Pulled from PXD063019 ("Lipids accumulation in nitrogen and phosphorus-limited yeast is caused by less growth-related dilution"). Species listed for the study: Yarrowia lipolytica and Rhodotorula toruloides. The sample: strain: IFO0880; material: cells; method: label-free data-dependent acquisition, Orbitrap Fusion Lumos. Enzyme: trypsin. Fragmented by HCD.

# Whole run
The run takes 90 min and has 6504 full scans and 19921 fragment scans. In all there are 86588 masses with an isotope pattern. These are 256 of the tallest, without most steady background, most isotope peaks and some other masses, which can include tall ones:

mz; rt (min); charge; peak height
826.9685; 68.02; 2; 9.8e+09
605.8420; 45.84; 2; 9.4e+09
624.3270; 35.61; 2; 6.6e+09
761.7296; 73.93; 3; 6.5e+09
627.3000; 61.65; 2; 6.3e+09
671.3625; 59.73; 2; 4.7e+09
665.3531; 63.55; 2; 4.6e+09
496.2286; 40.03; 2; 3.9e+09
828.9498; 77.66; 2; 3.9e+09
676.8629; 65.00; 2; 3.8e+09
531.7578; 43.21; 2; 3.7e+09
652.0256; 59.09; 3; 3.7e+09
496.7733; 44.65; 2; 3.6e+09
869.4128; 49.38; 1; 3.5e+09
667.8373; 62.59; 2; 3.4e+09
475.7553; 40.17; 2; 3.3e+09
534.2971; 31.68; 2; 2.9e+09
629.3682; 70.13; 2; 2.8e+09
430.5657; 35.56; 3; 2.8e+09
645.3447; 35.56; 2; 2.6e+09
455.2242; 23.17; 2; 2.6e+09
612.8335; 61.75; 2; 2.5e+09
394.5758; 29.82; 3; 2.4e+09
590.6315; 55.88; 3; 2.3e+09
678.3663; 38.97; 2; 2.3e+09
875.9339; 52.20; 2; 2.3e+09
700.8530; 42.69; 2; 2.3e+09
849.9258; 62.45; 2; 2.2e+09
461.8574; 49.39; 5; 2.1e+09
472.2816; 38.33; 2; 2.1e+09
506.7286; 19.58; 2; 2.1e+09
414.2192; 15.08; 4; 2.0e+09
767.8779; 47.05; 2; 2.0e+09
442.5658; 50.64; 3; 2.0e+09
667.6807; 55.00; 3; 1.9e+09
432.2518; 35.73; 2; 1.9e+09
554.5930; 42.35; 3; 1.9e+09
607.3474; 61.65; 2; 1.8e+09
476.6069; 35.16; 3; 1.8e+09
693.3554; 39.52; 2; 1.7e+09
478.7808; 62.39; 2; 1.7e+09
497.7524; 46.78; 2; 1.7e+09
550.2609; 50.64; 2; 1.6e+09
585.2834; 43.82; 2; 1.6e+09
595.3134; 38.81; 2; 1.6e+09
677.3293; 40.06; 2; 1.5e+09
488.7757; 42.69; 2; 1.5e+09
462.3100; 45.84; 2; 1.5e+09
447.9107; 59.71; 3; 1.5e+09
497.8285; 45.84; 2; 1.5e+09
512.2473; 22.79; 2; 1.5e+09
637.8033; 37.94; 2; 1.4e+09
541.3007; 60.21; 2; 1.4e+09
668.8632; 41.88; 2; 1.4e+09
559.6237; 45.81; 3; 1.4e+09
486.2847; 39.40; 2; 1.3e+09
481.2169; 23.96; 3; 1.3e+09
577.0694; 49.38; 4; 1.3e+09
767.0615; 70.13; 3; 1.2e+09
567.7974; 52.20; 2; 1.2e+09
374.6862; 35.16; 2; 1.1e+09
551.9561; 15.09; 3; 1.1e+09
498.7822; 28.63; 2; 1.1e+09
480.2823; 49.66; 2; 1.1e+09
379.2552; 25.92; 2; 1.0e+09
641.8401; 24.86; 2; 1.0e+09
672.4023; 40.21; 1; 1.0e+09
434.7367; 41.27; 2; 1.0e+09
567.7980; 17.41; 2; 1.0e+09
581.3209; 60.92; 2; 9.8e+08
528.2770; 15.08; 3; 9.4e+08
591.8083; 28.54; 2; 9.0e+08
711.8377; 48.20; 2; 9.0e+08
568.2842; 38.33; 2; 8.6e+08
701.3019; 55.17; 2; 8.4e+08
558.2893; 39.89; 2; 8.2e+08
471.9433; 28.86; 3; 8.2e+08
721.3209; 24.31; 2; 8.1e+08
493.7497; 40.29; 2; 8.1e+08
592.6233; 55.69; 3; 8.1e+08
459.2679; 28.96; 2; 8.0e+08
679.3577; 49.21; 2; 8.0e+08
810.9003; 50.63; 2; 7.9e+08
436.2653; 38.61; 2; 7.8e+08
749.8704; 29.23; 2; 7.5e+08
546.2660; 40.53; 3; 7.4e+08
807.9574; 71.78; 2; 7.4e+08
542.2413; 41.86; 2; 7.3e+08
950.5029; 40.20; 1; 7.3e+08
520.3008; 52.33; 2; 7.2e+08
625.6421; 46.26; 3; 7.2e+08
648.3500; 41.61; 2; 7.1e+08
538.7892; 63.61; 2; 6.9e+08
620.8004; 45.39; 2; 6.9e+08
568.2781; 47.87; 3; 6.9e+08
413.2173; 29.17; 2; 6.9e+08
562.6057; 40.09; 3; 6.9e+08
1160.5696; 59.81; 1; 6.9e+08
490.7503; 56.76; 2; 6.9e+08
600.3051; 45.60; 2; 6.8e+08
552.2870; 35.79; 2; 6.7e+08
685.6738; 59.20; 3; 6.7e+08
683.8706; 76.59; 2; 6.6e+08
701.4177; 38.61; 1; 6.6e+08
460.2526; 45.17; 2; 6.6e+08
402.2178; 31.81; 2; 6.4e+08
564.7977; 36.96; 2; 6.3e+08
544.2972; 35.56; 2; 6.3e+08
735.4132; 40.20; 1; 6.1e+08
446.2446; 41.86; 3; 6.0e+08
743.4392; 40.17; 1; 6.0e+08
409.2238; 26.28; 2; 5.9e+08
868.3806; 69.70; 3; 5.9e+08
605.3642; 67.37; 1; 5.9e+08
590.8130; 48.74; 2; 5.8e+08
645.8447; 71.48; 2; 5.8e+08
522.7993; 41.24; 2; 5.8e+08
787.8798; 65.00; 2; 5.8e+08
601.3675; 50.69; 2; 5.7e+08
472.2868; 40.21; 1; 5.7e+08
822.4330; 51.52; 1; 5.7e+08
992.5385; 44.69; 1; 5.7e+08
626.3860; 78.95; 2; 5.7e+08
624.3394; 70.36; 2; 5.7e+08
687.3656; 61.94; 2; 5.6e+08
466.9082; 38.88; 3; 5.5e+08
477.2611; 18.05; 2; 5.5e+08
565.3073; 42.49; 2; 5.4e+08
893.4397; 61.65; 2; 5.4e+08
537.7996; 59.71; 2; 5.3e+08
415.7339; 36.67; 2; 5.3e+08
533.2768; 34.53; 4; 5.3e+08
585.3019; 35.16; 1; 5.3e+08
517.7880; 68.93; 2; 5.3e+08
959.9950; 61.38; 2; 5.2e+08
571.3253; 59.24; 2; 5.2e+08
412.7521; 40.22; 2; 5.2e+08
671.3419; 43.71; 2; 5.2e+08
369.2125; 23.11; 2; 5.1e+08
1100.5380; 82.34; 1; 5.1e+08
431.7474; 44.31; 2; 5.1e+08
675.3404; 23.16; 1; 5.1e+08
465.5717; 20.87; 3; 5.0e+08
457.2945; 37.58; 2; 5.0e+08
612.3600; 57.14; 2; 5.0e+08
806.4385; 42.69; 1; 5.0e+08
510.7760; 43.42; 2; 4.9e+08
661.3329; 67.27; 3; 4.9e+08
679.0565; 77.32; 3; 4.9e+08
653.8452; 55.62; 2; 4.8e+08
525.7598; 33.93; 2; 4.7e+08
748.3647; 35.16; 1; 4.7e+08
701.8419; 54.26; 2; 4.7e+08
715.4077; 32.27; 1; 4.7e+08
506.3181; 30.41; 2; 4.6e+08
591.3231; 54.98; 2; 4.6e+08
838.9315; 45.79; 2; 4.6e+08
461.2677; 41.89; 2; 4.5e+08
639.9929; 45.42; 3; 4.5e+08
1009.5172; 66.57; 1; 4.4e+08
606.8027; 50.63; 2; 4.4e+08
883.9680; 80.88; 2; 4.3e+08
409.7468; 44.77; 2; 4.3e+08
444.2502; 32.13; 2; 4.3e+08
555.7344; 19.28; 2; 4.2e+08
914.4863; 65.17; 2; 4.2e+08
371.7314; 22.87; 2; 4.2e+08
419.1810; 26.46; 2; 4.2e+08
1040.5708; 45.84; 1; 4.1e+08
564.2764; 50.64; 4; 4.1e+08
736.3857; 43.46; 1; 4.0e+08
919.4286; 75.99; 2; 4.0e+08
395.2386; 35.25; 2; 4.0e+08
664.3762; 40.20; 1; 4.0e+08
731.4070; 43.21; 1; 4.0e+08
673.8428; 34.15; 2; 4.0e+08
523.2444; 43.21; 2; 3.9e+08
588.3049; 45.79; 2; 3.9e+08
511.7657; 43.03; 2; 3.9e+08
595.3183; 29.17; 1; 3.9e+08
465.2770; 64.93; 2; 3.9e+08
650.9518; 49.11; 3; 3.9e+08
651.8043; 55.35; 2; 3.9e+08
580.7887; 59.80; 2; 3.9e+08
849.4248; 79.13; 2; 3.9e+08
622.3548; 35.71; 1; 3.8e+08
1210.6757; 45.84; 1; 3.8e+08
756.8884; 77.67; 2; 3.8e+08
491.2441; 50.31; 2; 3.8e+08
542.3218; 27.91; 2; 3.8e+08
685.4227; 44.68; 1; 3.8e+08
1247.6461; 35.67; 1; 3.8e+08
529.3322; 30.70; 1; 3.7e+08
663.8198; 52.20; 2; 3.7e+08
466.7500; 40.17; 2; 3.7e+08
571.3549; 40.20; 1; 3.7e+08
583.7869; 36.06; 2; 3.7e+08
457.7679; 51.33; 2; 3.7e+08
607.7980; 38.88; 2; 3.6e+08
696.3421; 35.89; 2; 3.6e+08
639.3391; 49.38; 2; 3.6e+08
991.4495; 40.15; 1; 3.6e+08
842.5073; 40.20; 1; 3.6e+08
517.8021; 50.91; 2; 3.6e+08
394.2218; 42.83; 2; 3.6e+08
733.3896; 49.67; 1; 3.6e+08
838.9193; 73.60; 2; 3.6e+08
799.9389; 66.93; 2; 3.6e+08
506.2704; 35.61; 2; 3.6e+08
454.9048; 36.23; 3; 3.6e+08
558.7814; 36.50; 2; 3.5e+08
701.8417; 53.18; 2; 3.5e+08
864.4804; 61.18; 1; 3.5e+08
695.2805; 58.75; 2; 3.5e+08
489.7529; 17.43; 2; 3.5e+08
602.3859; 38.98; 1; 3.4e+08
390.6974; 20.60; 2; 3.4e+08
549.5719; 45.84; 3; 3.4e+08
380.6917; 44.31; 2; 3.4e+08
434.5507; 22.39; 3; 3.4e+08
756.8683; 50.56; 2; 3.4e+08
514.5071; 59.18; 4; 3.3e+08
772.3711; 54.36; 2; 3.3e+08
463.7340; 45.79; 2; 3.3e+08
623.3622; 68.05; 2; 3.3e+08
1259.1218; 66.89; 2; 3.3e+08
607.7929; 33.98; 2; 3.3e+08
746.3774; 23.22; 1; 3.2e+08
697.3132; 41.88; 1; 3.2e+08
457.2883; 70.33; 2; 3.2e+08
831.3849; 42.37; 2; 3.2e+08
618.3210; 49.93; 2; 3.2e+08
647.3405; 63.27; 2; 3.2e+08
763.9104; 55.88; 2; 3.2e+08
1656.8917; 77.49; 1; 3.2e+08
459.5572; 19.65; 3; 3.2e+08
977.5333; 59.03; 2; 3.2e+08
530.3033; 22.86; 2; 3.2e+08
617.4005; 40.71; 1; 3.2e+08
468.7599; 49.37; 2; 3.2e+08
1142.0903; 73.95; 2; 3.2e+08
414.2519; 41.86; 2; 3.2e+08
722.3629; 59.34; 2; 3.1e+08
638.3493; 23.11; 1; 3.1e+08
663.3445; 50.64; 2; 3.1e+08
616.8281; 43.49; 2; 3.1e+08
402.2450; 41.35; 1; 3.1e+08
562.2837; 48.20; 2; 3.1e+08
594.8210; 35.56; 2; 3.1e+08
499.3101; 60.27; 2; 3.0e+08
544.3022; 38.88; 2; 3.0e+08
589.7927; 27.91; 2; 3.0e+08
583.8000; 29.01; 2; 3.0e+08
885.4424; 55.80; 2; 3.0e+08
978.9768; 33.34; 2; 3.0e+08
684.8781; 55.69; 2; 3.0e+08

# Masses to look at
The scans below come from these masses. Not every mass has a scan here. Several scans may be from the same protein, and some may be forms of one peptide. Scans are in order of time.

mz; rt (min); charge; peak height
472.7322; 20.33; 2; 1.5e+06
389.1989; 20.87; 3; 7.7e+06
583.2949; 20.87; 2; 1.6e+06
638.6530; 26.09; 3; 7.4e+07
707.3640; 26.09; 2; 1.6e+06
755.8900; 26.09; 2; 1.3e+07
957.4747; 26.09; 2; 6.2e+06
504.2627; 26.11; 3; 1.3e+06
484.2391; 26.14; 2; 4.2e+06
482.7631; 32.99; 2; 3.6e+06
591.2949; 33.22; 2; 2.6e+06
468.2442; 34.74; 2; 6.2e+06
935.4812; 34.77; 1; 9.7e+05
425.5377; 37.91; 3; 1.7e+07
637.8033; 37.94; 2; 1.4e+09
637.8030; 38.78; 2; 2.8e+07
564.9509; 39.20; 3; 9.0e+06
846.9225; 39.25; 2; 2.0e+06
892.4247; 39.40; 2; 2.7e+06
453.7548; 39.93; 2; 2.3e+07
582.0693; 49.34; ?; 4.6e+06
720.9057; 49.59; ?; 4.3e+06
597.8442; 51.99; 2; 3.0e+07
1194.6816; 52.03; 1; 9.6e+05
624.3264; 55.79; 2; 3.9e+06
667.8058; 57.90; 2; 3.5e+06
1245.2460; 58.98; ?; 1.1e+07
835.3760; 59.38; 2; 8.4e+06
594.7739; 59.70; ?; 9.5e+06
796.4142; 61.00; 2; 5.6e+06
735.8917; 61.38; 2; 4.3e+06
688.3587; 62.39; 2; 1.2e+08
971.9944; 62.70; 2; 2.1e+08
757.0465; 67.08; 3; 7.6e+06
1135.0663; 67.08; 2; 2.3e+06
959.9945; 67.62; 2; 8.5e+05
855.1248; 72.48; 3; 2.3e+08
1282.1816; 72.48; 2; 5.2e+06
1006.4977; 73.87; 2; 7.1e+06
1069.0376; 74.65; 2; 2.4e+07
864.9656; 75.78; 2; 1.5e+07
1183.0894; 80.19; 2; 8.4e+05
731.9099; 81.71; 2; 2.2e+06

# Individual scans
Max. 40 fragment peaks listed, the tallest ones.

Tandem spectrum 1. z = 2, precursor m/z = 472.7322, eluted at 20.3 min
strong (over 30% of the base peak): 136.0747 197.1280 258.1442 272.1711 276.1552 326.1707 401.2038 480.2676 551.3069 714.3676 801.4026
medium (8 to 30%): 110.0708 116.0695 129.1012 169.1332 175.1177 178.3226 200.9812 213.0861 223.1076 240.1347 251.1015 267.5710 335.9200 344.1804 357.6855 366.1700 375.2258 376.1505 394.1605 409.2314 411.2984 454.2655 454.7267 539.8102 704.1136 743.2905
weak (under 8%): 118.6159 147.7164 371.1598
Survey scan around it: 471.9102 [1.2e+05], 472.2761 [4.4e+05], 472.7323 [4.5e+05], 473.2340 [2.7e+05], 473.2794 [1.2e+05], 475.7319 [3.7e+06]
Fragment ions: imm(H) (110.0708), a1 (116.0695), imm(Y) (136.0747), y1 (175.1177), b2-H2O (213.0861), int SY-CO (223.1076), int SY (251.1015), y2 (272.1711), y5++ (276.1552), y6++ (357.6855), a3 (366.1700), b3-H2O (376.1505), b3 (394.1605), y7++ (401.2038), y3 (409.2314), y4 (480.2676), y5 (551.3069), y6 (714.3676), y7 (801.4026)
Candidate sequences: {"[Acetyl]-TSYAAHPR": "almost certain, 99%"}

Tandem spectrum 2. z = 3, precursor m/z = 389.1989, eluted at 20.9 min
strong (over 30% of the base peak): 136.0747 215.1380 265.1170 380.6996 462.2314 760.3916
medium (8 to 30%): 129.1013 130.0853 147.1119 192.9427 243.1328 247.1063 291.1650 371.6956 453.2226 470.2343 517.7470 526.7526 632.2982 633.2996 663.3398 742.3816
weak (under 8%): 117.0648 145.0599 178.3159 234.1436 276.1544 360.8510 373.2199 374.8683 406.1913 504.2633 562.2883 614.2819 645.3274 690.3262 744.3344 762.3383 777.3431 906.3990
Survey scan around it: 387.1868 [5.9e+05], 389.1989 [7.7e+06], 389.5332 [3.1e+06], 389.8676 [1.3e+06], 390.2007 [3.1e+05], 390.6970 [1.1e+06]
Fragment ions: int GS-CO (117.0648), y1-H2O (129.1013), y1-NH3 (130.0853), imm(Y) (136.0747), int GS (145.0599), y1 (147.1119), a2 (215.1380), y2 (234.1436), b2 (243.1328), y3 (291.1650), b6-H2O++ (371.6956), b6++ (380.6996), b3 (406.1913), y8-H2O++ (453.2226), y8++ (462.2314), int PTRD (470.2343), y9-H2O++ (517.7470), y9++ (526.7526), y5 (562.2883), int PTRDGS (614.2819), y6-H2O (645.3274), y6 (663.3398), b6-H2O (742.3816), b6 (760.3916)
Candidate sequences: {"IEYPTRDGSK": "almost certain, 99%"}

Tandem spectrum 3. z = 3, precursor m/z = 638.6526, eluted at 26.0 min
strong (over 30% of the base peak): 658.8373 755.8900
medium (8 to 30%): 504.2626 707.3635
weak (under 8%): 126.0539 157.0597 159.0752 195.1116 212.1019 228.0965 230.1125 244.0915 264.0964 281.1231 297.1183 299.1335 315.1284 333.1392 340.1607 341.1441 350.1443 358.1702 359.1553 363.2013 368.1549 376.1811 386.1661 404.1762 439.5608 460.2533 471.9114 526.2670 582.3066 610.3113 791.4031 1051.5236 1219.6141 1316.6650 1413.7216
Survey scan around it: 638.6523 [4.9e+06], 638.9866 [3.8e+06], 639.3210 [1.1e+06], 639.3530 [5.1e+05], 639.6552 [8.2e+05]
Fragment ions: b2 (159.0752), int PP (195.1116), b3-H2O (228.0965), b4-H2O (315.1284), b4 (333.1392), int APPP (363.2013), a5 (376.1811), b5-H2O (386.1661), b5 (404.1762), int PPPPA (460.2533), y10++ (526.2670), y5 (582.3066), y12++ (610.3113), y13++ (658.8373), y14++ (707.3635), y15++ (755.8900), y16++ (791.4031), y10 (1051.5236), y12 (1219.6141), y13 (1316.6650), y14 (1413.7216)
Candidate sequences: {"ASSSAPPPPAPTAAEQHAAR": "highly likely, 90%"}

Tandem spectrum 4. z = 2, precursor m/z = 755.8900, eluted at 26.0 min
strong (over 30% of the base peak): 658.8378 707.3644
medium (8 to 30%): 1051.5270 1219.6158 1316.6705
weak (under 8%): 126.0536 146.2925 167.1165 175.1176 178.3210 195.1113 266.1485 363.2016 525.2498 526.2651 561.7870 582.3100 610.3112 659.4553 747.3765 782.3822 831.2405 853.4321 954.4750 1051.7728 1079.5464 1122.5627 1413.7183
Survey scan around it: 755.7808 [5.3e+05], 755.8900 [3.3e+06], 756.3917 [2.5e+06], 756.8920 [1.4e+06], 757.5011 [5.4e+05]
Compared with scan 3, this peptide measures about 403.17 Da lighter. The two peak together, so the shorter may have broken off the longer in the ion source. Shared peaks include that scan's y10, y10++, y12, y12++, y13, y13++, y14 and y14++.
Fragment ions: a2 (167.1165), y1 (175.1176), b2 (195.1113), int PPA (266.1485), int PPPA (363.2016), y10++ (526.2651), y11++ (561.7870), y5 (582.3100), y12++ (610.3112), y13++ (658.8378), y14++ (707.3644), prec-NH3++ (747.3765), y7 (782.3822), y8 (853.4321), y9 (954.4750), y10 (1051.5270), y11 (1122.5627), y12 (1219.6158), y13 (1316.6705), y14 (1413.7183)
Candidate sequences: {"PPPPAPTAAEQHAAR": "almost certain, 99%"}

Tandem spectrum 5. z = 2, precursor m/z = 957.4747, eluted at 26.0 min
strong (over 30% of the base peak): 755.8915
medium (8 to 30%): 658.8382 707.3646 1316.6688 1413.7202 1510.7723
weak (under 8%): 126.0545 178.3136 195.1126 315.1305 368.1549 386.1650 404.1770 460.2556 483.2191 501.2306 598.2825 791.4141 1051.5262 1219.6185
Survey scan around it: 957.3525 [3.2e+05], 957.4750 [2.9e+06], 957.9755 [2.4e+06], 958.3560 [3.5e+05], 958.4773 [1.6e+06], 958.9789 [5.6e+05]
The same neutral mass as scan 3, in a different charge state and at about the same time. The peaks in common include scan 3's y10, y12, y13, y13++, y14, y14++, y15++ and y16++.
Fragment ions: int PP (195.1126), b4-H2O (315.1305), b5-H2O (386.1650), b5 (404.1770), int PPPPA (460.2556), b6-H2O (483.2191), b6 (501.2306), b7 (598.2825), y13++ (658.8382), y14++ (707.3646), y15++ (755.8915), y16++ (791.4141), y10 (1051.5262), y12 (1219.6185), y13 (1316.6688), y14 (1413.7202), y15 (1510.7723)
Candidate sequences: {"ASSSAPPPPAPTAAEQHAAR": "highly likely, 90%"}

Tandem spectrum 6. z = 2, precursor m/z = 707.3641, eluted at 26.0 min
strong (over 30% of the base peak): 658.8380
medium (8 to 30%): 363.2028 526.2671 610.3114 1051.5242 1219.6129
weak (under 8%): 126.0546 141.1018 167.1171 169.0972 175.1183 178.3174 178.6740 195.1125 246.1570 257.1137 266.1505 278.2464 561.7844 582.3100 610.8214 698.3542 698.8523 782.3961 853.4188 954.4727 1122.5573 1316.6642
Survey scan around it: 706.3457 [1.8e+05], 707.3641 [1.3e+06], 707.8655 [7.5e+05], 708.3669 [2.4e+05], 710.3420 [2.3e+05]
Compared with scan 4, the neutral mass is about 97.05 Da lighter. The two peak together, so the shorter may have broken off the longer in the ion source. Shared peaks include that scan's y10, y10++, y11, y11++, y12, y12++, y13 and y13++.
Fragment ions: int PA-CO (141.1018), a2 (167.1171), int PA (169.0972), y1 (175.1183), b2 (195.1125), y2 (246.1570), int PPA (266.1505), b4 (363.2028), y10++ (526.2671), y11++ (561.7844), y5 (582.3100), y12++ (610.3114), y13++ (658.8380), prec-H2O++ (698.3542), prec-NH3++ (698.8523), y7 (782.3961), y8 (853.4188), y9 (954.4727), y10 (1051.5242), y11 (1122.5573), y12 (1219.6129), y13 (1316.6642)
Candidate sequences: {"PPPAPTAAEQHAAR": "almost certain, 99%"}

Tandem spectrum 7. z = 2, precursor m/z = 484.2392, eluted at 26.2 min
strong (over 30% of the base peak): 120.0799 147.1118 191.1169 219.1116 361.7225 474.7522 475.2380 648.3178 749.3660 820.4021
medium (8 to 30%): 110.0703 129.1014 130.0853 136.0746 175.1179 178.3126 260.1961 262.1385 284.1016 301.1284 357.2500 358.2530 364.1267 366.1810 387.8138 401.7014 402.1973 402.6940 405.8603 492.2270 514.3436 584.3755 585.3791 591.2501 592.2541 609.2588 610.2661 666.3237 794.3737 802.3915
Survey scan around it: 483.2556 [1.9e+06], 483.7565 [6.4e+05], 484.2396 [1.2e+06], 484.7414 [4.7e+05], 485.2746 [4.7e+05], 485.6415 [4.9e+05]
Fragment ions: imm(F) (120.0799), y1-H2O (129.1014), y1-NH3 (130.0853), y1 (147.1118), a2 (191.1169), b2 (219.1116), y2 (262.1385), y7-H2O++ (366.1810), y8-H2O++ (401.7014), prec-H2O++ (475.2380), y4 (492.2270), y6 (648.3178), y7 (749.3660), y8-H2O (802.3915), y8 (820.4021)
Candidate sequences: {"FATGVTEDK": "highly likely, 95%"}

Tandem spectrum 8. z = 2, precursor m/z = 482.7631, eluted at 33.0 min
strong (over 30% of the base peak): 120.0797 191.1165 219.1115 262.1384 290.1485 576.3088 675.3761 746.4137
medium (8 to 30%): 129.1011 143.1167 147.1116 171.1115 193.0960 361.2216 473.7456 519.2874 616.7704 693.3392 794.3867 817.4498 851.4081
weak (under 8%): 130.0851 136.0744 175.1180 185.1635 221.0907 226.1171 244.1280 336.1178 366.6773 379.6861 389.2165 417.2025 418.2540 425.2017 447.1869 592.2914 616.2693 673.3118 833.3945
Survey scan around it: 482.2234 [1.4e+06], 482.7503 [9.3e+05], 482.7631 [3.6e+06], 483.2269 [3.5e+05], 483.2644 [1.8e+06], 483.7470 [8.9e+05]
Fragment ions: imm(F) (120.0797), int AV-CO (143.1167), int AV (171.1115), y1 (175.1180), a2 (191.1165), b2 (219.1115), b3 (290.1485), y3 (361.2216), b4 (389.2165), y5 (519.2874), y6 (576.3088), y7 (675.3761), y8 (746.4137), y9 (817.4498)
Candidate sequences: {"FAAVGGTSVR": "almost certain, 99%"}

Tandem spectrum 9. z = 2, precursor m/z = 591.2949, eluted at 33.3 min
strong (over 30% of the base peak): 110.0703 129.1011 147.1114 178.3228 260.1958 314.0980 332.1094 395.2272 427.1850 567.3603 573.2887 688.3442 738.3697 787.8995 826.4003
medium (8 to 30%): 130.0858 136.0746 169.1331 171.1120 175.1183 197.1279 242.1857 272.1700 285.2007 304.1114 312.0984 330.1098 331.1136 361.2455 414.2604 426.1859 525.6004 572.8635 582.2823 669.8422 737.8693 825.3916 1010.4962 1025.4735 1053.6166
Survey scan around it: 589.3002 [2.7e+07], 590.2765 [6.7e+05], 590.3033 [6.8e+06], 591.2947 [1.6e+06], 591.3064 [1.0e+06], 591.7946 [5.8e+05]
Fragment ions: none
Candidate sequences: not identified

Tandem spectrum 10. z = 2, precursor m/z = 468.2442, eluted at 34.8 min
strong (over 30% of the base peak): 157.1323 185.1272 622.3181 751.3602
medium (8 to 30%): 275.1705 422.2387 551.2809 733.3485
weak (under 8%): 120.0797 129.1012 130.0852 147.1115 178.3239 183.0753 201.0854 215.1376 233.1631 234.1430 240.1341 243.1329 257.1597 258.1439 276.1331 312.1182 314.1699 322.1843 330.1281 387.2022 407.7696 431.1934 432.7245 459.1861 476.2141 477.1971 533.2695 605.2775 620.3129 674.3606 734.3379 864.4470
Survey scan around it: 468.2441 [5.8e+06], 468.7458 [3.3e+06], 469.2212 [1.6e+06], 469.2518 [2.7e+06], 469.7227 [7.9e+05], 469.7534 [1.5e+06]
Fragment ions: imm(F) (120.0797), y1-H2O (129.1012), y1-NH3 (130.0852), y1 (147.1115), a2 (157.1323), int EA-H2O (183.0753), b2 (185.1272), int EA (201.0854), int LE-CO (215.1376), int LE (243.1329), y2-H2O (257.1597), y2-NH3 (258.1439), y2 (275.1705), int FQ (276.1331), int EAE-H2O (312.1182), b3 (314.1699), int EAE (330.1281), y3 (422.2387), y7++ (432.7245), int AEFQ (476.2141), int EAEF (477.1971), y4-H2O (533.2695), y4 (551.2809), y5 (622.3181), y6-H2O (733.3485), y6-NH3 (734.3379), y6 (751.3602), y7 (864.4470)
Candidate sequences: {"ALEAEFQK": "almost certain, 99%"}

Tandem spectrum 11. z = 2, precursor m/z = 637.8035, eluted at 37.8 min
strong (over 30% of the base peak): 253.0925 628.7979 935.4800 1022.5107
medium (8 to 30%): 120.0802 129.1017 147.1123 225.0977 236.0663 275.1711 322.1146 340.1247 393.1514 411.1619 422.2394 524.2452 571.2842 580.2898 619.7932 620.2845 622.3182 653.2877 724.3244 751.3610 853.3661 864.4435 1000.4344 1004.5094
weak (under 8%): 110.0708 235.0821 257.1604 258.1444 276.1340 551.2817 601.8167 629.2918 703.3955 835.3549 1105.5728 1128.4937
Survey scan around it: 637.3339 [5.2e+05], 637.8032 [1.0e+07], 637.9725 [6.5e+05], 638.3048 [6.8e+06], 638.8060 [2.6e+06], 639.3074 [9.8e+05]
Relative to scan 10, this peptide measures about 339.12 Da heavier. The peaks in common include that scan's y1, y2, y3, y4, y5, y6 and y7. Moved by the same mass: that scan's b2 to 524.2452 (b5 here), b3 to 653.2877 (b6 here).
Fragment ions: imm(H) (110.0708), imm(F) (120.0802), y1-H2O (129.1017), y1 (147.1123), a2 (225.0977), b2-H2O (235.0821), b2 (253.0925), y2-H2O (257.1604), y2-NH3 (258.1444), y2 (275.1711), int FQ (276.1340), b3-H2O (322.1146), b3 (340.1247), b4-H2O (393.1514), b4 (411.1619), y3 (422.2394), b5 (524.2452), y4 (551.2817), y10-H2O++ (571.2842), y10++ (580.2898), y5 (622.3182), prec-H2O++ (628.7979), prec-NH3++ (629.2918), b6 (653.2877), b7 (724.3244), y6 (751.3610), b8-H2O (835.3549), b8 (853.3661), y7 (864.4435), y8 (935.4800), b9 (1000.4344), y9-H2O (1004.5094), y9 (1022.5107), b10 (1128.4937)
Candidate sequences: {"DHSALEAEFQK": "almost certain, 99%"}

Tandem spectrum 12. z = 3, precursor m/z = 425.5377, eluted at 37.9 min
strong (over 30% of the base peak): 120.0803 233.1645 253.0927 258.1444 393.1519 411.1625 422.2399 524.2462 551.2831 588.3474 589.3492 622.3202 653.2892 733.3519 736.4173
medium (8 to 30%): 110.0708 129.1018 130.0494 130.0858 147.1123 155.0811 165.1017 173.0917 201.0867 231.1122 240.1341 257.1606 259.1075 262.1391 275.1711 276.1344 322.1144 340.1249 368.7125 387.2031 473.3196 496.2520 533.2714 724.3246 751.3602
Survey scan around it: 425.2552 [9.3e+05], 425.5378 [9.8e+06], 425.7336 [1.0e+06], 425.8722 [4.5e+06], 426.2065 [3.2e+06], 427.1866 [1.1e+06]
The same neutral mass as scan 11, at another charge and at about the same time. Shared peaks include scan 11's b6, b7, y1, y2, y3, y4, y5 and y6.
Fragment ions: imm(H) (110.0708), imm(F) (120.0803), y1-H2O (129.1018), y1-NH3 (130.0858), y1 (147.1123), int EA-CO (173.0917), int EA (201.0867), b2 (253.0927), y2-H2O (257.1606), y2-NH3 (258.1444), y2 (275.1711), int FQ (276.1344), b3-H2O (322.1144), b3 (340.1249), b4-H2O (393.1519), b4 (411.1625), y3 (422.2399), a5 (496.2520), b5 (524.2462), y4-H2O (533.2714), y4 (551.2831), y5 (622.3202), b6 (653.2892), b7 (724.3246), y6-H2O (733.3519), y6 (751.3602)
Candidate sequences: {"DHSALEAEFQK": "almost certain, 99%"}

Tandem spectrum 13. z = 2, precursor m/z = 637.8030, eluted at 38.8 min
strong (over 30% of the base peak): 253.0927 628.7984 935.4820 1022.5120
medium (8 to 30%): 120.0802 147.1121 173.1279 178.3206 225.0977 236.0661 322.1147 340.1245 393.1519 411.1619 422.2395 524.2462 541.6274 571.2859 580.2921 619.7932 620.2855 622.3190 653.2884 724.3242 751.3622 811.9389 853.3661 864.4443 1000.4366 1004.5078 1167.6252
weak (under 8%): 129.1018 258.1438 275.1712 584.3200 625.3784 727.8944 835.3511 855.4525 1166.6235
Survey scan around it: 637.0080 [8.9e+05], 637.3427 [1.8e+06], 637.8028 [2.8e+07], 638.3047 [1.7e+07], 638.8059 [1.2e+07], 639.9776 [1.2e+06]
The same neutral mass as scan 12, in a different charge state. The peaks in common include scan 12's b5, b6, b7, y1, y2, y3, y5 and y6.
Fragment ions: imm(F) (120.0802), y1-H2O (129.1018), y1 (147.1121), a2 (225.0977), b2 (253.0927), y2-NH3 (258.1438), y2 (275.1712), b3-H2O (322.1147), b3 (340.1245), b4-H2O (393.1519), b4 (411.1619), y3 (422.2395), b5 (524.2462), y10-H2O++ (571.2859), y10++ (580.2921), y5 (622.3190), prec-H2O++ (628.7984), b6 (653.2884), b7 (724.3242), y6 (751.3622), b8-H2O (835.3511), b8 (853.3661), y7 (864.4443), y8 (935.4820), b9 (1000.4366), y9-H2O (1004.5078), y9 (1022.5120)
Candidate sequences: {"DHSALEAEFQK": "almost certain, 99%"}

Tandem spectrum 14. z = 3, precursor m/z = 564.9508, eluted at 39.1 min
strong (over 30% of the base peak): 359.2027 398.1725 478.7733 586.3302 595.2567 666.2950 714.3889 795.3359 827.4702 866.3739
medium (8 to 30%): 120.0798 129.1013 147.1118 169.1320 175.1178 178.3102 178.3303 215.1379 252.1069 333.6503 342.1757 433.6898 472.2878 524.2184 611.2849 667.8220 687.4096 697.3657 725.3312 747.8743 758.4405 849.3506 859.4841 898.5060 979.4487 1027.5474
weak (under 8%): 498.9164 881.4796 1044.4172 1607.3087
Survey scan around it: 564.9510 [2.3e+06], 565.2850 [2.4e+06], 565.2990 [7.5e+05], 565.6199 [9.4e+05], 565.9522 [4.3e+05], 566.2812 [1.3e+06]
Fragment ions: y1 (175.1178), b2 (252.1069), b7++ (333.6503), y3-NH3 (342.1757), y3 (359.2027), b8++ (398.1725), b9++ (433.6898), y4 (472.2878), b5 (524.2184), y5 (586.3302), b6 (595.2567), b12++ (611.2849), b7 (666.2950), b13++ (667.8220), y6-NH3 (697.3657), y6 (714.3889), b8 (795.3359), y7 (827.4702), b9-NH3 (849.3506), b9 (866.3739), y8-NH3 (881.4796), y8 (898.5060), b10 (979.4487), y9 (1027.5474)
Candidate sequences: {"NHASNAAEALQNIPSR": "almost certain, 99%"}

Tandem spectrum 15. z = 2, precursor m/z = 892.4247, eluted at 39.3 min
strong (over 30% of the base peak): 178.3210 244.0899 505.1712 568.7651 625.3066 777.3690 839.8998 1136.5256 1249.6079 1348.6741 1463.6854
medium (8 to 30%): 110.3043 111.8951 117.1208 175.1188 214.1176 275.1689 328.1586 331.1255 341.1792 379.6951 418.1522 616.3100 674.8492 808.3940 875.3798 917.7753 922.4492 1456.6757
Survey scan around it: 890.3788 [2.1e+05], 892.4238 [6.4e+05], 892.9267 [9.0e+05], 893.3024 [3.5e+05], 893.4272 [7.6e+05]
Fragment ions: b2 (214.1176), int DQ (244.0899), b3 (328.1586), int PDK (341.1792), y4-H2O (418.1522), b11++ (568.7651), b12-H2O++ (616.3100), b12++ (625.3066), b13++ (674.8492), b16++ (839.8998), b11 (1136.5256), b12 (1249.6079), b13 (1348.6741), y14 (1456.6757), b14 (1463.6854)
Candidate sequences: {"VNNPDKPDAANLVDQSS": "highly likely, 90%"}

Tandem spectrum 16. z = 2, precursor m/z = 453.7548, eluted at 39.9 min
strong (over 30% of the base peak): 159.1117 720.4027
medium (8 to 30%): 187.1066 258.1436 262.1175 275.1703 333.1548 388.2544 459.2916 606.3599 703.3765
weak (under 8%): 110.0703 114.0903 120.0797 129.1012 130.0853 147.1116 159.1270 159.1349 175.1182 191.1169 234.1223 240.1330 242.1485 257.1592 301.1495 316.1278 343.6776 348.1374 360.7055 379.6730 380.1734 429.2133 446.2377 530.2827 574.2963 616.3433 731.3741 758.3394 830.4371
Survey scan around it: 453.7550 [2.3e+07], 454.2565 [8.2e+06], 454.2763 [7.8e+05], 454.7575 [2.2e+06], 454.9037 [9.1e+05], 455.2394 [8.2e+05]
Fragment ions: imm(F) (120.0797), y1-H2O (129.1012), y1-NH3 (130.0853), y1 (147.1116), a2 (159.1117), b2 (187.1066), int NF-CO (234.1223), int IQ (242.1485), y2-H2O (257.1592), y2-NH3 (258.1436), int NF (262.1175), y2 (275.1703), b3 (301.1495), int NFA (333.1548), y6++ (360.7055), y3 (388.2544), int NFAI (446.2377), y4 (459.2916), y5 (606.3599), y6-NH3 (703.3765), y6 (720.4027)
Candidate sequences: {"SVNFAIQK": "almost certain, 99%"}

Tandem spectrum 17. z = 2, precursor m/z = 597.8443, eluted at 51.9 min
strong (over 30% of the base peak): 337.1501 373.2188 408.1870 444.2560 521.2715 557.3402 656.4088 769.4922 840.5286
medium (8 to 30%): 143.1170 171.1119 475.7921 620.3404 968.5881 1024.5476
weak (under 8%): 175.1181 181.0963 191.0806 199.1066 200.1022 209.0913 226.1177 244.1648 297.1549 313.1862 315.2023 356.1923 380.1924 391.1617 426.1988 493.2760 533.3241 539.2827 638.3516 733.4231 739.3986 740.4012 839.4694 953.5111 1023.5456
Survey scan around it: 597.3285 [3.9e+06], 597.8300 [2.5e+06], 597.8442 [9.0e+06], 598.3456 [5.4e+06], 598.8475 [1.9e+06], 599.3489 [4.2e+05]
Fragment ions: y1 (175.1181), a2 (199.1066), int QA (200.1022), b2-H2O (209.0913), int PQ (226.1177), int PQA (297.1549), int QAL (313.1862), b3-H2O (337.1501), y3-NH3 (356.1923), y3 (373.2188), b4-H2O (408.1870), b4 (426.1988), y4 (444.2560), y9-H2O++ (475.7921), b5-H2O (521.2715), y10++ (533.3241), b5 (539.2827), y5 (557.3402), b6-H2O (620.3404), b6 (638.3516), y6 (656.4088), b7-H2O (733.4231), y7 (769.4922), y8 (840.5286), y9 (968.5881)
Candidate sequences: {"Q[Deamidated]PQALVLAPTR": "almost certain, 99%"}

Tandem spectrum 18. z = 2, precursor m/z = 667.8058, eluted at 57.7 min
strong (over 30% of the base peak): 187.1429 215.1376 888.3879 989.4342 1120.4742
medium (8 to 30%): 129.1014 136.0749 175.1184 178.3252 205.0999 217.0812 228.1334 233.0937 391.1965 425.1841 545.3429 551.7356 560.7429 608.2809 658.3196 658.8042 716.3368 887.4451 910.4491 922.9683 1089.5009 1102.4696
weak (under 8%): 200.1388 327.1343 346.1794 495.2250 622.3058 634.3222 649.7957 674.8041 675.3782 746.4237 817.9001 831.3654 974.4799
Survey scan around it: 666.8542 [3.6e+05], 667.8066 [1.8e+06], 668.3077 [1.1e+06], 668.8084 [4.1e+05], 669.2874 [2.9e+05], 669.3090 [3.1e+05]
Fragment ions: y1 (175.1184), a2 (187.1429), int MT-CO (205.0999), b2 (215.1376), int MT (233.0937), b3 (346.1794), y8++ (495.2250), y9-H2O++ (551.7356), y9++ (560.7429), y10-H2O++ (608.2809), prec-H2O++ (658.8042), y5 (716.3368), y6 (831.3654), y7 (888.3879), y8 (989.4342), y9-H2O (1102.4696), y9 (1120.4742)
Candidate sequences: {"TLMTGDC[Nethylmaleimide]DVVR": "almost certain, 99%"}

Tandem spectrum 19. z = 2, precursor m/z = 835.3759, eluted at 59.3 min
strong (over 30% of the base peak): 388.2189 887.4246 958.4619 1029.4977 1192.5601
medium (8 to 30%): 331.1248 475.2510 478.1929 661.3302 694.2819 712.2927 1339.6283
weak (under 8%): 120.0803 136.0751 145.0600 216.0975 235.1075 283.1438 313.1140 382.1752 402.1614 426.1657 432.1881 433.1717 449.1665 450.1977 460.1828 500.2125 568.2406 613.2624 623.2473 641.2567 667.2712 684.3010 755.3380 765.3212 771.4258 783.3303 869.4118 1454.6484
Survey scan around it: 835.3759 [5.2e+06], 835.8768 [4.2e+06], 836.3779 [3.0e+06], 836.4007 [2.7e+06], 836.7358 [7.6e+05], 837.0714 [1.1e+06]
Fragment ions: imm(F) (120.0803), imm(Y) (136.0751), b2 (145.0600), b3 (216.0975), int YA (235.1075), b4-H2O (313.1140), b4 (331.1248), int FYA (382.1752), y4 (388.2189), int DFY (426.1657), a5 (450.1977), b5-H2O (460.1828), y5 (475.2510), b5 (478.1929), int PEWS (500.2125), a6 (613.2624), b6-H2O (623.2473), b6 (641.2567), y6 (661.3302), a7 (684.3010), b7-H2O (694.2819), b7 (712.2927), a8 (755.3380), b8-H2O (765.3212), b8 (783.3303), y8-H2O (869.4118), y8 (887.4246), y9 (958.4619), y10 (1029.4977), y11 (1192.5601), y12 (1339.6283), y13 (1454.6484)
Candidate sequences: {"SGADFYAAPEWSPSGK": "almost certain, 99%"}

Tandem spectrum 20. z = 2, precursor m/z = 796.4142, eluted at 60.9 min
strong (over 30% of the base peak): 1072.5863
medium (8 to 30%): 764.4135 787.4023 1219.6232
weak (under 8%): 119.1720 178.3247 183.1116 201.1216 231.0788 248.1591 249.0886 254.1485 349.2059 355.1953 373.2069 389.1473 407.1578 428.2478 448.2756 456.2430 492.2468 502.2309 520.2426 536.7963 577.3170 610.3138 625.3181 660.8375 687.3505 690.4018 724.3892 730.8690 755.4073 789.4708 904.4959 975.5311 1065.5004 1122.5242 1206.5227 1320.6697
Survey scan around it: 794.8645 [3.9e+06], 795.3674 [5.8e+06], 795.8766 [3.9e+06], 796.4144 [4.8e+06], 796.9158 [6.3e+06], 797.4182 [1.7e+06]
Fragment ions: b2-H2O (183.1116), b2 (201.1216), int TM[Oxidation]-H2O (231.0788), y2 (248.1591), int TM[Oxidation] (249.0886), b3-H2O (254.1485), y3 (349.2059), b4-H2O (355.1953), b4 (373.2069), int SATM[Oxidation] (407.1578), y4 (448.2756), b5-CH4SO (456.2430), a5 (492.2468), b5-H2O (502.2309), b5 (520.2426), y10++ (536.7963), y5 (577.3170), y11++ (610.3138), int PADVLE (625.3181), y12++ (660.8375), y13-H2O++ (687.3505), y6 (690.4018), y14-H2O++ (730.8690), prec-CH4SO++ (764.4135), prec-H2O++ (787.4023), y7 (789.4708), y8 (904.4959), y9 (975.5311), y10 (1072.5863), y11 (1219.6232), y12 (1320.6697)
Candidate sequences: {"LSATM[Oxidation]PADVLEVTTK": "almost certain, 99%"}

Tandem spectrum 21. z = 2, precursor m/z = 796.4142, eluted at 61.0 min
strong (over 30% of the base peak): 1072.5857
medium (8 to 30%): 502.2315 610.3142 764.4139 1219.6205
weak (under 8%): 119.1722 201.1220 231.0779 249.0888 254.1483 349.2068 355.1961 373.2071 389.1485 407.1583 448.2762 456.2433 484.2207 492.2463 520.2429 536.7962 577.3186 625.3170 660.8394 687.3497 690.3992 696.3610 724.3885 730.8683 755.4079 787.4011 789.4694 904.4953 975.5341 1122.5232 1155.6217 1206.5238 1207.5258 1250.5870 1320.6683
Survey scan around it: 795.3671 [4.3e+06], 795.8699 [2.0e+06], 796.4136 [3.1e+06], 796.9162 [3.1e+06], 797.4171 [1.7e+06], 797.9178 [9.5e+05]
The same precursor as scan 20 and at about the same time. Shared peaks include that scan's y8, y9, y10, y10++, y11, y11++, y12 and y12++.
Fragment ions: b2 (201.1220), int TM[Oxidation]-H2O (231.0779), int TM[Oxidation] (249.0888), b3-H2O (254.1483), y3 (349.2068), b4-H2O (355.1961), b4 (373.2071), int SATM[Oxidation] (407.1583), y4 (448.2762), b5-CH4SO (456.2433), a5 (492.2463), b5-H2O (502.2315), b5 (520.2429), y10++ (536.7962), y5 (577.3186), y11++ (610.3142), int PADVLE (625.3170), y12++ (660.8394), y13-H2O++ (687.3497), y6 (690.3992), y13++ (696.3610), y14-H2O++ (730.8683), prec-CH4SO++ (764.4139), prec-H2O++ (787.4011), y7 (789.4694), y8 (904.4953), y9 (975.5341), y10 (1072.5857), y11-CH4SO (1155.6217), y11 (1219.6205), y12 (1320.6683)
Candidate sequences: {"LSATM[Oxidation]PADVLEVTTK": "almost certain, 99%"}

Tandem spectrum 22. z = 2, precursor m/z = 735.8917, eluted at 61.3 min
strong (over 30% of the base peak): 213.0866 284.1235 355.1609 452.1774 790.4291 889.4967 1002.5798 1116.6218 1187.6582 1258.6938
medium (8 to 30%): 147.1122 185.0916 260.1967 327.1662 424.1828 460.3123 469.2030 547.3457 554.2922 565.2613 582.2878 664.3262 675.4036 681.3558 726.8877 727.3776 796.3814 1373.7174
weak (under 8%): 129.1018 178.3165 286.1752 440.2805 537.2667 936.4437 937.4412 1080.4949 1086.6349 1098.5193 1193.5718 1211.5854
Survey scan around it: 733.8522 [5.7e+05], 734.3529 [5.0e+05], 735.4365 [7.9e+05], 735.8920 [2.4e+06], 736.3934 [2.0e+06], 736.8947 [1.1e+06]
Fragment ions: y1-H2O (129.1018), y1 (147.1122), a2 (185.0916), b2 (213.0866), y2 (260.1967), b3 (284.1235), a4 (327.1662), b4 (355.1609), b5-NH3 (452.1774), y4 (460.3123), b5 (469.2030), y5 (547.3457), a6 (554.2922), b6-NH3 (565.2613), b6 (582.2878), b7-NH3 (664.3262), y6 (675.4036), b7 (681.3558), prec-H2O++ (726.8877), prec-NH3++ (727.3776), y7 (790.4291), b8 (796.3814), y8 (889.4967), y9 (1002.5798), b11-H2O (1080.4949), y10 (1116.6218), y11 (1187.6582), b12-H2O (1193.5718), b12 (1211.5854), y12 (1258.6938), y13 (1373.7174)
Candidate sequences: {"PDAANLVDQSSILK": "almost certain, 99%"}

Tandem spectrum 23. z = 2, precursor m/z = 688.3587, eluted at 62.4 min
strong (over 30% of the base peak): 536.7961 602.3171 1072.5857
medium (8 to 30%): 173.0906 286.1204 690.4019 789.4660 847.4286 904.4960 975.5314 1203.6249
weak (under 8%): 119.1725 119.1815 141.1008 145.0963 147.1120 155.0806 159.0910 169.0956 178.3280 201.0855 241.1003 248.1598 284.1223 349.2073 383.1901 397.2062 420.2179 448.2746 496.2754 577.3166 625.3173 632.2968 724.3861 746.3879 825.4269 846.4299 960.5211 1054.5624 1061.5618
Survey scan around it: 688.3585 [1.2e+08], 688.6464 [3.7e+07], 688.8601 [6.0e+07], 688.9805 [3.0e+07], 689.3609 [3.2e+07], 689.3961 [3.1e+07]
Against scan 20, this peptide measures about 216.11 Da lighter. Shared peaks include that scan's y4, y5, y6, y7, y8, y9, y10 and y10++.
Fragment ions: int PA-CO (141.1008), a2 (145.0963), y1 (147.1120), b2-H2O (155.0806), int PA (169.0956), b2 (173.0906), y2 (248.1598), int PAD (284.1223), b3-H2O (286.1204), y3 (349.2073), int PADV (383.1901), y4 (448.2746), int PADVL (496.2754), y10++ (536.7961), y5 (577.3166), y11++ (602.3171), int PADVLE (625.3173), y6 (690.4019), y7 (789.4660), y8 (904.4960), y9 (975.5314), y10 (1072.5857), y11 (1203.6249)
Candidate sequences: {"ATMPADVLEVTTK": "almost certain, 99%"}

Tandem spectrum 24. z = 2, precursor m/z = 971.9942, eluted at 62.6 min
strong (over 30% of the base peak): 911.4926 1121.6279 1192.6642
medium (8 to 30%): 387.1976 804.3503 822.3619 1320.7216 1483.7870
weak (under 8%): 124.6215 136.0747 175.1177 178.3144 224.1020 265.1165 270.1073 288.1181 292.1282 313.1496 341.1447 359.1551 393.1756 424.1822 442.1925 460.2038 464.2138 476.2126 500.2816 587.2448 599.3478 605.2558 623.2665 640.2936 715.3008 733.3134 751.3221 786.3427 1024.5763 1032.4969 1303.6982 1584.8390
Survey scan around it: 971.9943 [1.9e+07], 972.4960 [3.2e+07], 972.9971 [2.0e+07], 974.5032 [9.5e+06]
Fragment ions: imm(Y) (136.0747), y1 (175.1177), int TY (265.1165), b3-H2O (270.1073), b3 (288.1181), int YQ (292.1282), int PGSA (313.1496), b4-H2O (341.1447), b4 (359.1551), y3 (387.1976), int TYQ (393.1756), b5-H2O (442.1925), b5 (460.2038), int ATYQ (464.2138), y4 (500.2816), y5 (599.3478), b6-H2O (605.2558), b6 (623.2665), b7-H2O (733.3134), b7 (751.3221), b8-H2O (804.3503), b8 (822.3619), y9 (911.4926), y10 (1024.5763), b10 (1032.4969), y11 (1121.6279), y12 (1192.6642), y13-NH3 (1303.6982), y13 (1320.7216), y14 (1483.7870), y15 (1584.8390)
Candidate sequences: {"ESAATYQAPLPGSAVLPDR": "almost certain, 99%"}

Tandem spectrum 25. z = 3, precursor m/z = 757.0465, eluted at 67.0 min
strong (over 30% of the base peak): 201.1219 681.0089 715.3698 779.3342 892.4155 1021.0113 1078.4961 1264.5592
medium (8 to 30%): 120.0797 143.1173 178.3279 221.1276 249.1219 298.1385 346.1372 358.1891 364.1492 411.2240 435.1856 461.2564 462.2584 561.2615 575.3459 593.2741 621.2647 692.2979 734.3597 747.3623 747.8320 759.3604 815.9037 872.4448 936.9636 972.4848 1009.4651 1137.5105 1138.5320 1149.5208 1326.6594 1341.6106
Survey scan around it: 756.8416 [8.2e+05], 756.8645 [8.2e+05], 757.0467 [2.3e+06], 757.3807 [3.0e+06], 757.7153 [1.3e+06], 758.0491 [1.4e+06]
Fragment ions: a2 (201.1219), int PAE (298.1385), y6++ (358.1891), int IPAE (411.2240), y20+++ (681.0089), y6 (715.3698), y15++ (759.3604), y16++ (815.9037), y17++ (872.4448), y18++ (936.9636), y19++ (972.4848), y20++ (1021.0113)
Candidate sequences: {"DIPAELLSGTVGTNADPGEREK": "highly likely, 90%"}

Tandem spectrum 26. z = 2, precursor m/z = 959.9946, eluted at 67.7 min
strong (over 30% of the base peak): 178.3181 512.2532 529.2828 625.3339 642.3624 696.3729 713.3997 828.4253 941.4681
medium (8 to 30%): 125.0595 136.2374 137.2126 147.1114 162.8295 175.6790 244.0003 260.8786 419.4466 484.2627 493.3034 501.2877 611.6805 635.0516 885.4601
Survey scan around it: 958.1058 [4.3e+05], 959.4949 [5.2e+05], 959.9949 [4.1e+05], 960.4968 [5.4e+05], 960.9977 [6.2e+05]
Fragment ions: none
Candidate sequences: unassigned

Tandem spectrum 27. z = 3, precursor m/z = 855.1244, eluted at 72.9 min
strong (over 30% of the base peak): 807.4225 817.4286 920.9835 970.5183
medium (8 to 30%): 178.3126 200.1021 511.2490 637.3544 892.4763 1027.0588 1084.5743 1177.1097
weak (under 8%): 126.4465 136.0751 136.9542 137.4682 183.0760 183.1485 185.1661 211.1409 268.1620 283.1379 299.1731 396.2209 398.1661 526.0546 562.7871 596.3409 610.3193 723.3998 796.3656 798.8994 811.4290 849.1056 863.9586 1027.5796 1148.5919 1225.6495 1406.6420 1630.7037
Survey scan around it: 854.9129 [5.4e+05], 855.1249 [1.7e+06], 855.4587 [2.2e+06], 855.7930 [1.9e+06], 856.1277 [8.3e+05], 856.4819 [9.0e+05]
Fragment ions: imm(Y) (136.0751), a2 (183.1485), y4-NH3++ (200.1021), b2 (211.1409), b3 (268.1620), int PGQ (283.1379), b4 (396.2209), int PGQD (398.1661), b5 (511.2490), int PGQDLV (610.3193), y12++ (637.3544), b7 (723.3998), y16-NH3++ (798.8994), y16++ (807.4225), y25+++ (817.4286), prec-H2O+++ (849.1056), y17++ (863.9586), y18++ (892.4763), y19++ (920.9835), y20++ (970.5183), y21++ (1027.0588), y22++ (1084.5743), y23++ (1148.5919), y24++ (1177.1097), y25++ (1225.6495)
Candidate sequences: {"LPGQDLVGGLPGADAYARPVISSGPR": "highly likely, 90%"}

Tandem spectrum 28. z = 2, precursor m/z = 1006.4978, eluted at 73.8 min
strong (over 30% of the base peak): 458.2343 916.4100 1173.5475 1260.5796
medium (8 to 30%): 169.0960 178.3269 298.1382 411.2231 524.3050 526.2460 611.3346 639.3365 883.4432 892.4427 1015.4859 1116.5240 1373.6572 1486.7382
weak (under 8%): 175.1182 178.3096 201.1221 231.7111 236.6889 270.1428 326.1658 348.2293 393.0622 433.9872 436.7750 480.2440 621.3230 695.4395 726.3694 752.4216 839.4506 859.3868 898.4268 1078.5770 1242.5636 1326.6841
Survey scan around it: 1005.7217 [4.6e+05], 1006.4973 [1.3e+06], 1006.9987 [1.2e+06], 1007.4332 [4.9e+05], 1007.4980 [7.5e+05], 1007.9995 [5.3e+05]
Fragment ions: int PA (169.0960), y1 (175.1182), a2 (201.1221), int PAE (298.1382), b3 (326.1658), int IPAE (411.2231), y4 (458.2343), int PAELL (524.3050), b5 (526.2460), a6 (611.3346), b6-H2O (621.3230), b6 (639.3365), b7 (752.4216), b8 (839.4506), y8 (859.3868), y18-H2O++ (883.4432), y18++ (892.4427), y9 (916.4100), y10 (1015.4859), b11-H2O (1078.5770), y11 (1116.5240), y12 (1173.5475), y13-H2O (1242.5636), y13 (1260.5796), y14 (1373.6572), y15 (1486.7382)
Candidate sequences: {"DIPAELLSGTVGTNADPGER": "almost certain, 99%"}

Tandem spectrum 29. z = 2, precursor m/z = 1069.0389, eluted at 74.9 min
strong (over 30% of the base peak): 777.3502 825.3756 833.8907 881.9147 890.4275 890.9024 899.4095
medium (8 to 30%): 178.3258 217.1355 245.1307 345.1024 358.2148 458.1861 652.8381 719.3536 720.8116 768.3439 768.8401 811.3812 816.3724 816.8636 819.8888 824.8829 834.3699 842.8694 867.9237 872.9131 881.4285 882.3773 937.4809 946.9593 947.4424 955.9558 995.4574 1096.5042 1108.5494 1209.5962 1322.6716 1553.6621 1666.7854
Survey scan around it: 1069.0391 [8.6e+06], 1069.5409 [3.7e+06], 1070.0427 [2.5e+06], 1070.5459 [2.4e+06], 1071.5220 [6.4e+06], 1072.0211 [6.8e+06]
Fragment ions: none
Candidate sequences: none found

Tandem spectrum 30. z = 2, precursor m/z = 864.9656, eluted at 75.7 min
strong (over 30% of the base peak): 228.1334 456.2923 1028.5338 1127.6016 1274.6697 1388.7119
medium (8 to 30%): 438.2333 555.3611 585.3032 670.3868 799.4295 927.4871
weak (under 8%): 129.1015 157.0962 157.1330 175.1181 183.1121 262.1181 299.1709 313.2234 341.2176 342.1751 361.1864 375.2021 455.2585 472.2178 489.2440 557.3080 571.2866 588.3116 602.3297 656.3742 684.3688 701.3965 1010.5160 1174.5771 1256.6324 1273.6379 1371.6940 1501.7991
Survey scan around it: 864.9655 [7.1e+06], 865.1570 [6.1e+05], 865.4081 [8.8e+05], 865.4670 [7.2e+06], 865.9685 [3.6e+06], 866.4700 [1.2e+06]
Fragment ions: a2 (129.1015), b2 (157.0962), y1 (175.1181), b3 (228.1334), int NF (262.1181), int AIN (299.1709), a4 (313.2234), b4 (341.2176), int NFV (361.1864), int INF (375.2021), b5-NH3 (438.2333), b5 (455.2585), y4 (456.2923), y5 (555.3611), b6-NH3 (585.3032), b6 (602.3297), y6 (670.3868), b7-NH3 (684.3688), b7 (701.3965), y7 (799.4295), y8 (927.4871), y9-H2O (1010.5160), y9 (1028.5338), y10 (1127.6016), b11 (1174.5771), b12 (1273.6379), y11 (1274.6697), y12-NH3 (1371.6940), y12 (1388.7119), y13 (1501.7991)
Candidate sequences: {"GVAINFVTQEDVPALR": "almost certain, 99%"}

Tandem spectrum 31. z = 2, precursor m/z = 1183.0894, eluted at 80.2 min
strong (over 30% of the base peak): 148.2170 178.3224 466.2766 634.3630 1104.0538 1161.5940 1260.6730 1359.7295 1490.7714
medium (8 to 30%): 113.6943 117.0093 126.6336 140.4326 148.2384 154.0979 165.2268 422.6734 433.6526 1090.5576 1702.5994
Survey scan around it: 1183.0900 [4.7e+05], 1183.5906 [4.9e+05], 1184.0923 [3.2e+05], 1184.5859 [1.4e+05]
Fragment ions: y4 (466.2766), y6 (634.3630), y10 (1090.5576), y20++ (1104.0538), y11 (1161.5940), y12 (1260.6730), y13 (1359.7295), y14 (1490.7714)
Candidate sequences: {"ASPGWQTFMVVAQEQAPAPPPR": "highly likely, 90%"}

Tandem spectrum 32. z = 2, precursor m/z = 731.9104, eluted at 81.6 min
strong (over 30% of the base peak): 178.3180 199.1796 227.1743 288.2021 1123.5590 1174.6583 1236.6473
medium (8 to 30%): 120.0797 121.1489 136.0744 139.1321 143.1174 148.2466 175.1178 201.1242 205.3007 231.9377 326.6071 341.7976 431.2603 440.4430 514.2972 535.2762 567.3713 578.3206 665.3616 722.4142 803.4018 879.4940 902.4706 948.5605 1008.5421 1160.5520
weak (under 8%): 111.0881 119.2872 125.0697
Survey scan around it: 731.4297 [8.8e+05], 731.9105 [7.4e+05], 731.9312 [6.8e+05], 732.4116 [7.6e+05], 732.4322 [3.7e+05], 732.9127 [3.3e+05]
Fragment ions: imm(F) (120.0797), a2 (199.1796), int LS (201.1242), b2 (227.1743), y5 (431.2603), y6 (578.3206), y7 (665.3616), y9 (879.4940), y10 (1008.5421), y11 (1123.5590), y12 (1236.6473)
Candidate sequences: {"LILDETLSFGAVGK": "almost certain, 98%"}

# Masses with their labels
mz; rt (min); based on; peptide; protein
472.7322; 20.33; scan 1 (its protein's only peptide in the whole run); [Acetyl]-TSYAAHPR; Elongation of fatty acids protein (A0A0K3CRI5) (rests on one peptide)
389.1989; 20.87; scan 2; IEYPTRDGSK; Peptidase S9, prolyl oligopeptidase (A0A0K3CAQ3)
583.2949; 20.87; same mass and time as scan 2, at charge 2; IEYPTRDGSK; Peptidase S9, prolyl oligopeptidase (A0A0K3CAQ3)
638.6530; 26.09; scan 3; ASSSAPPPPAPTAAEQHAAR; Presequence translocated-associated motor subunit PAM17 (A0A061BCN4)
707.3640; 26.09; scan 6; PPPAPTAAEQHAAR; Presequence translocated-associated motor subunit PAM17 (A0A061BCN4)
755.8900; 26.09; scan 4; PPPPAPTAAEQHAAR; Presequence translocated-associated motor subunit PAM17 (A0A061BCN4)
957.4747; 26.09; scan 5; ASSSAPPPPAPTAAEQHAAR; Presequence translocated-associated motor subunit PAM17 (A0A061BCN4)
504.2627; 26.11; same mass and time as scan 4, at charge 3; PPPPAPTAAEQHAAR; Presequence translocated-associated motor subunit PAM17 (A0A061BCN4)
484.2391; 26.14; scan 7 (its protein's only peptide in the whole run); FATGVTEDK; DNA-directed RNA polymerase III subunit Rpc5 (A0A0K3CPJ4) (rests on one peptide)
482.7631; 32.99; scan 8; FAAVGGTSVR; ATP-dependent RNA helicase eIF4A (A0A0K3CGW5)
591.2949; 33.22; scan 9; no label; -
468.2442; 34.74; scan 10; ALEAEFQK; BY PROTMAP: gi|472580335|gb|EMS18145.1| nucleosome assembly protein 1-like 1 [Rhodosporidium toruloides NP11] gi|647398398|emb|CDR42257.1| RHTO0S06e11760g2_1 [Rhodosporidium toruloides] (A0A0K3CGQ9)
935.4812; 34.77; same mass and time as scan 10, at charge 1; ALEAEFQK; BY PROTMAP: gi|472580335|gb|EMS18145.1| nucleosome assembly protein 1-like 1 [Rhodosporidium toruloides NP11] gi|647398398|emb|CDR42257.1| RHTO0S06e11760g2_1 [Rhodosporidium toruloides] (A0A0K3CGQ9)
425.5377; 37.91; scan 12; DHSALEAEFQK; BY PROTMAP: gi|472580335|gb|EMS18145.1| nucleosome assembly protein 1-like 1 [Rhodosporidium toruloides NP11] gi|647398398|emb|CDR42257.1| RHTO0S06e11760g2_1 [Rhodosporidium toruloides] (A0A0K3CGQ9)
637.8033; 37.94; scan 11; DHSALEAEFQK; BY PROTMAP: gi|472580335|gb|EMS18145.1| nucleosome assembly protein 1-like 1 [Rhodosporidium toruloides NP11] gi|647398398|emb|CDR42257.1| RHTO0S06e11760g2_1 [Rhodosporidium toruloides] (A0A0K3CGQ9)
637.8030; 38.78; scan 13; DHSALEAEFQK; BY PROTMAP: gi|472580335|gb|EMS18145.1| nucleosome assembly protein 1-like 1 [Rhodosporidium toruloides NP11] gi|647398398|emb|CDR42257.1| RHTO0S06e11760g2_1 [Rhodosporidium toruloides] (A0A0K3CGQ9)
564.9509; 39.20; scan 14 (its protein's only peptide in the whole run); NHASNAAEALQNIPSR; ISWI chromatin-remodeling complex ATPase ISW2 (A0A2T0AIT5) (rests on one peptide)
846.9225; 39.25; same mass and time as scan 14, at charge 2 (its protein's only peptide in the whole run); NHASNAAEALQNIPSR; ISWI chromatin-remodeling complex ATPase ISW2 (A0A2T0AIT5) (rests on one peptide)
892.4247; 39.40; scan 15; VNNPDKPDAANLVDQSS; Peptidase S9, prolyl oligopeptidase (A0A0K3CAQ3)
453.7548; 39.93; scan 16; SVNFAIQK; serine C-palmitoyltransferase (A0A0K3CNB9)
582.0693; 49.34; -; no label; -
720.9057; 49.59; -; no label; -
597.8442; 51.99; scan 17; Q[Deamidated]PQALVLAPTR; ATP-dependent RNA helicase eIF4A (A0A0K3CGW5)
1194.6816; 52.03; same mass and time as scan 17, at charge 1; Q[Deamidated]PQALVLAPTR; ATP-dependent RNA helicase eIF4A (A0A0K3CGW5)
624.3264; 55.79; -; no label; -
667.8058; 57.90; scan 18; TLMTGDC[Nethylmaleimide]DVVR; BY PROTMAP: gi|472587901|gb|EMS25397.1| 37S ribosomal protein [Rhodosporidium toruloides NP11] gi|647401595|emb|CDR47950.1| RHTO0S15e04082g1_1 [Rhodosporidium toruloides] (A0A0K3CEH6)
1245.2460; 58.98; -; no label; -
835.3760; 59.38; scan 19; SGADFYAAPEWSPSGK; Peptidase S9, prolyl oligopeptidase (A0A0K3CAQ3)
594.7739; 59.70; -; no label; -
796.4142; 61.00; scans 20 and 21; LSATM[Oxidation]PADVLEVTTK; ATP-dependent RNA helicase eIF4A (A0A0K3CGW5)
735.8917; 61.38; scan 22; PDAANLVDQSSILK; Peptidase S9, prolyl oligopeptidase (A0A0K3CAQ3)
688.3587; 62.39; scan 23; ATMPADVLEVTTK; ATP-dependent RNA helicase eIF4A (A0A0K3CGW5)
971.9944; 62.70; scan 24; ESAATYQAPLPGSAVLPDR; BY PROTMAP: gi|472587901|gb|EMS25397.1| 37S ribosomal protein [Rhodosporidium toruloides NP11] gi|647401595|emb|CDR47950.1| RHTO0S15e04082g1_1 [Rhodosporidium toruloides] (A0A0K3CEH6)
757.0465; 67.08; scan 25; DIPAELLSGTVGTNADPGEREK; Nuclear protein localization protein 4 (A0A0K3CED4)
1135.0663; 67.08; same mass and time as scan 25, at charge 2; DIPAELLSGTVGTNADPGEREK; Nuclear protein localization protein 4 (A0A0K3CED4)
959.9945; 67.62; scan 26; no label; -
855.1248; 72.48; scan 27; LPGQDLVGGLPGADAYARPVISSGPR; BY PROTMAP: gi|472587901|gb|EMS25397.1| 37S ribosomal protein [Rhodosporidium toruloides NP11] gi|647401595|emb|CDR47950.1| RHTO0S15e04082g1_1 [Rhodosporidium toruloides] (A0A0K3CEH6)
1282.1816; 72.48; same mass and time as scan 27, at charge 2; LPGQDLVGGLPGADAYARPVISSGPR; BY PROTMAP: gi|472587901|gb|EMS25397.1| 37S ribosomal protein [Rhodosporidium toruloides NP11] gi|647401595|emb|CDR47950.1| RHTO0S15e04082g1_1 [Rhodosporidium toruloides] (A0A0K3CEH6)
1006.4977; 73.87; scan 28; DIPAELLSGTVGTNADPGER; Nuclear protein localization protein 4 (A0A0K3CED4)
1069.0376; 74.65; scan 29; no label; -
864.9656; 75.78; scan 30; GVAINFVTQEDVPALR; ATP-dependent RNA helicase eIF4A (A0A0K3CGW5)
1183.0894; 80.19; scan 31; ASPGWQTFMVVAQEQAPAPPPR; Nuclear protein localization protein 4 (A0A0K3CED4)
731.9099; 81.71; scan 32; LILDETLSFGAVGK; serine C-palmitoyltransferase (A0A0K3CNB9)

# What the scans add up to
- Scans 2, 15, 19 and 22: 4 peptides of Peptidase S9, prolyl oligopeptidase (FGENESH: predicted gene_3.39, A0A0K3CAQ3). These scans cover residues 181-196, 220-239 and 407-416 of its 654 residues.
- Scans 3, 4, 5 and 6: 3 peptides of Presequence translocated-associated motor subunit PAM17 (RHTO0S_15e01068g, A0A061BCN4). These scans cover residues 29-48 of its 204 residues.
- Scans 8, 17, 20, 21, 23 and 30: 5 peptides of ATP-dependent RNA helicase eIF4A (FGENESH: predicted gene_4.63, A0A0K3CGW5). These scans cover residues 111-121, 143-152, 222-236 and 380-395 of its 416 residues.
- Scans 10, 11, 12 and 13: 2 peptides of BY PROTMAP: gi|472580335|gb|EMS18145.1| nucleosome assembly protein 1-like 1 [Rhodosporidium toruloides NP11] gi|647398398|emb|CDR42257.1| RHTO0S06e11760g2_1 [Rhodosporidium toruloides] (FGENESH: predicted gene_3.653, A0A0K3CGQ9). These scans cover residues 111-121 of its 436 residues.
- Scans 16 and 32: 2 peptides of serine C-palmitoyltransferase (FGENESH: predicted gene_12.208, A0A0K3CNB9). These scans cover residues 256-263 and 337-350 of its 614 residues.
- Scans 18, 24 and 27: 3 peptides of BY PROTMAP: gi|472587901|gb|EMS25397.1| 37S ribosomal protein [Rhodosporidium toruloides NP11] gi|647401595|emb|CDR47950.1| RHTO0S15e04082g1_1 [Rhodosporidium toruloides] (FGENESH: predicted gene_7.370, A0A0K3CEH6). These scans cover residues 49-67, 74-99 and 222-232 of its 257 residues.
- Scans 25, 28 and 31: 3 peptides of Nuclear protein localization protein 4 (FGENESH: predicted gene_5.333, A0A0K3CED4). These scans cover residues 550-571 and 640-661 of its 745 residues.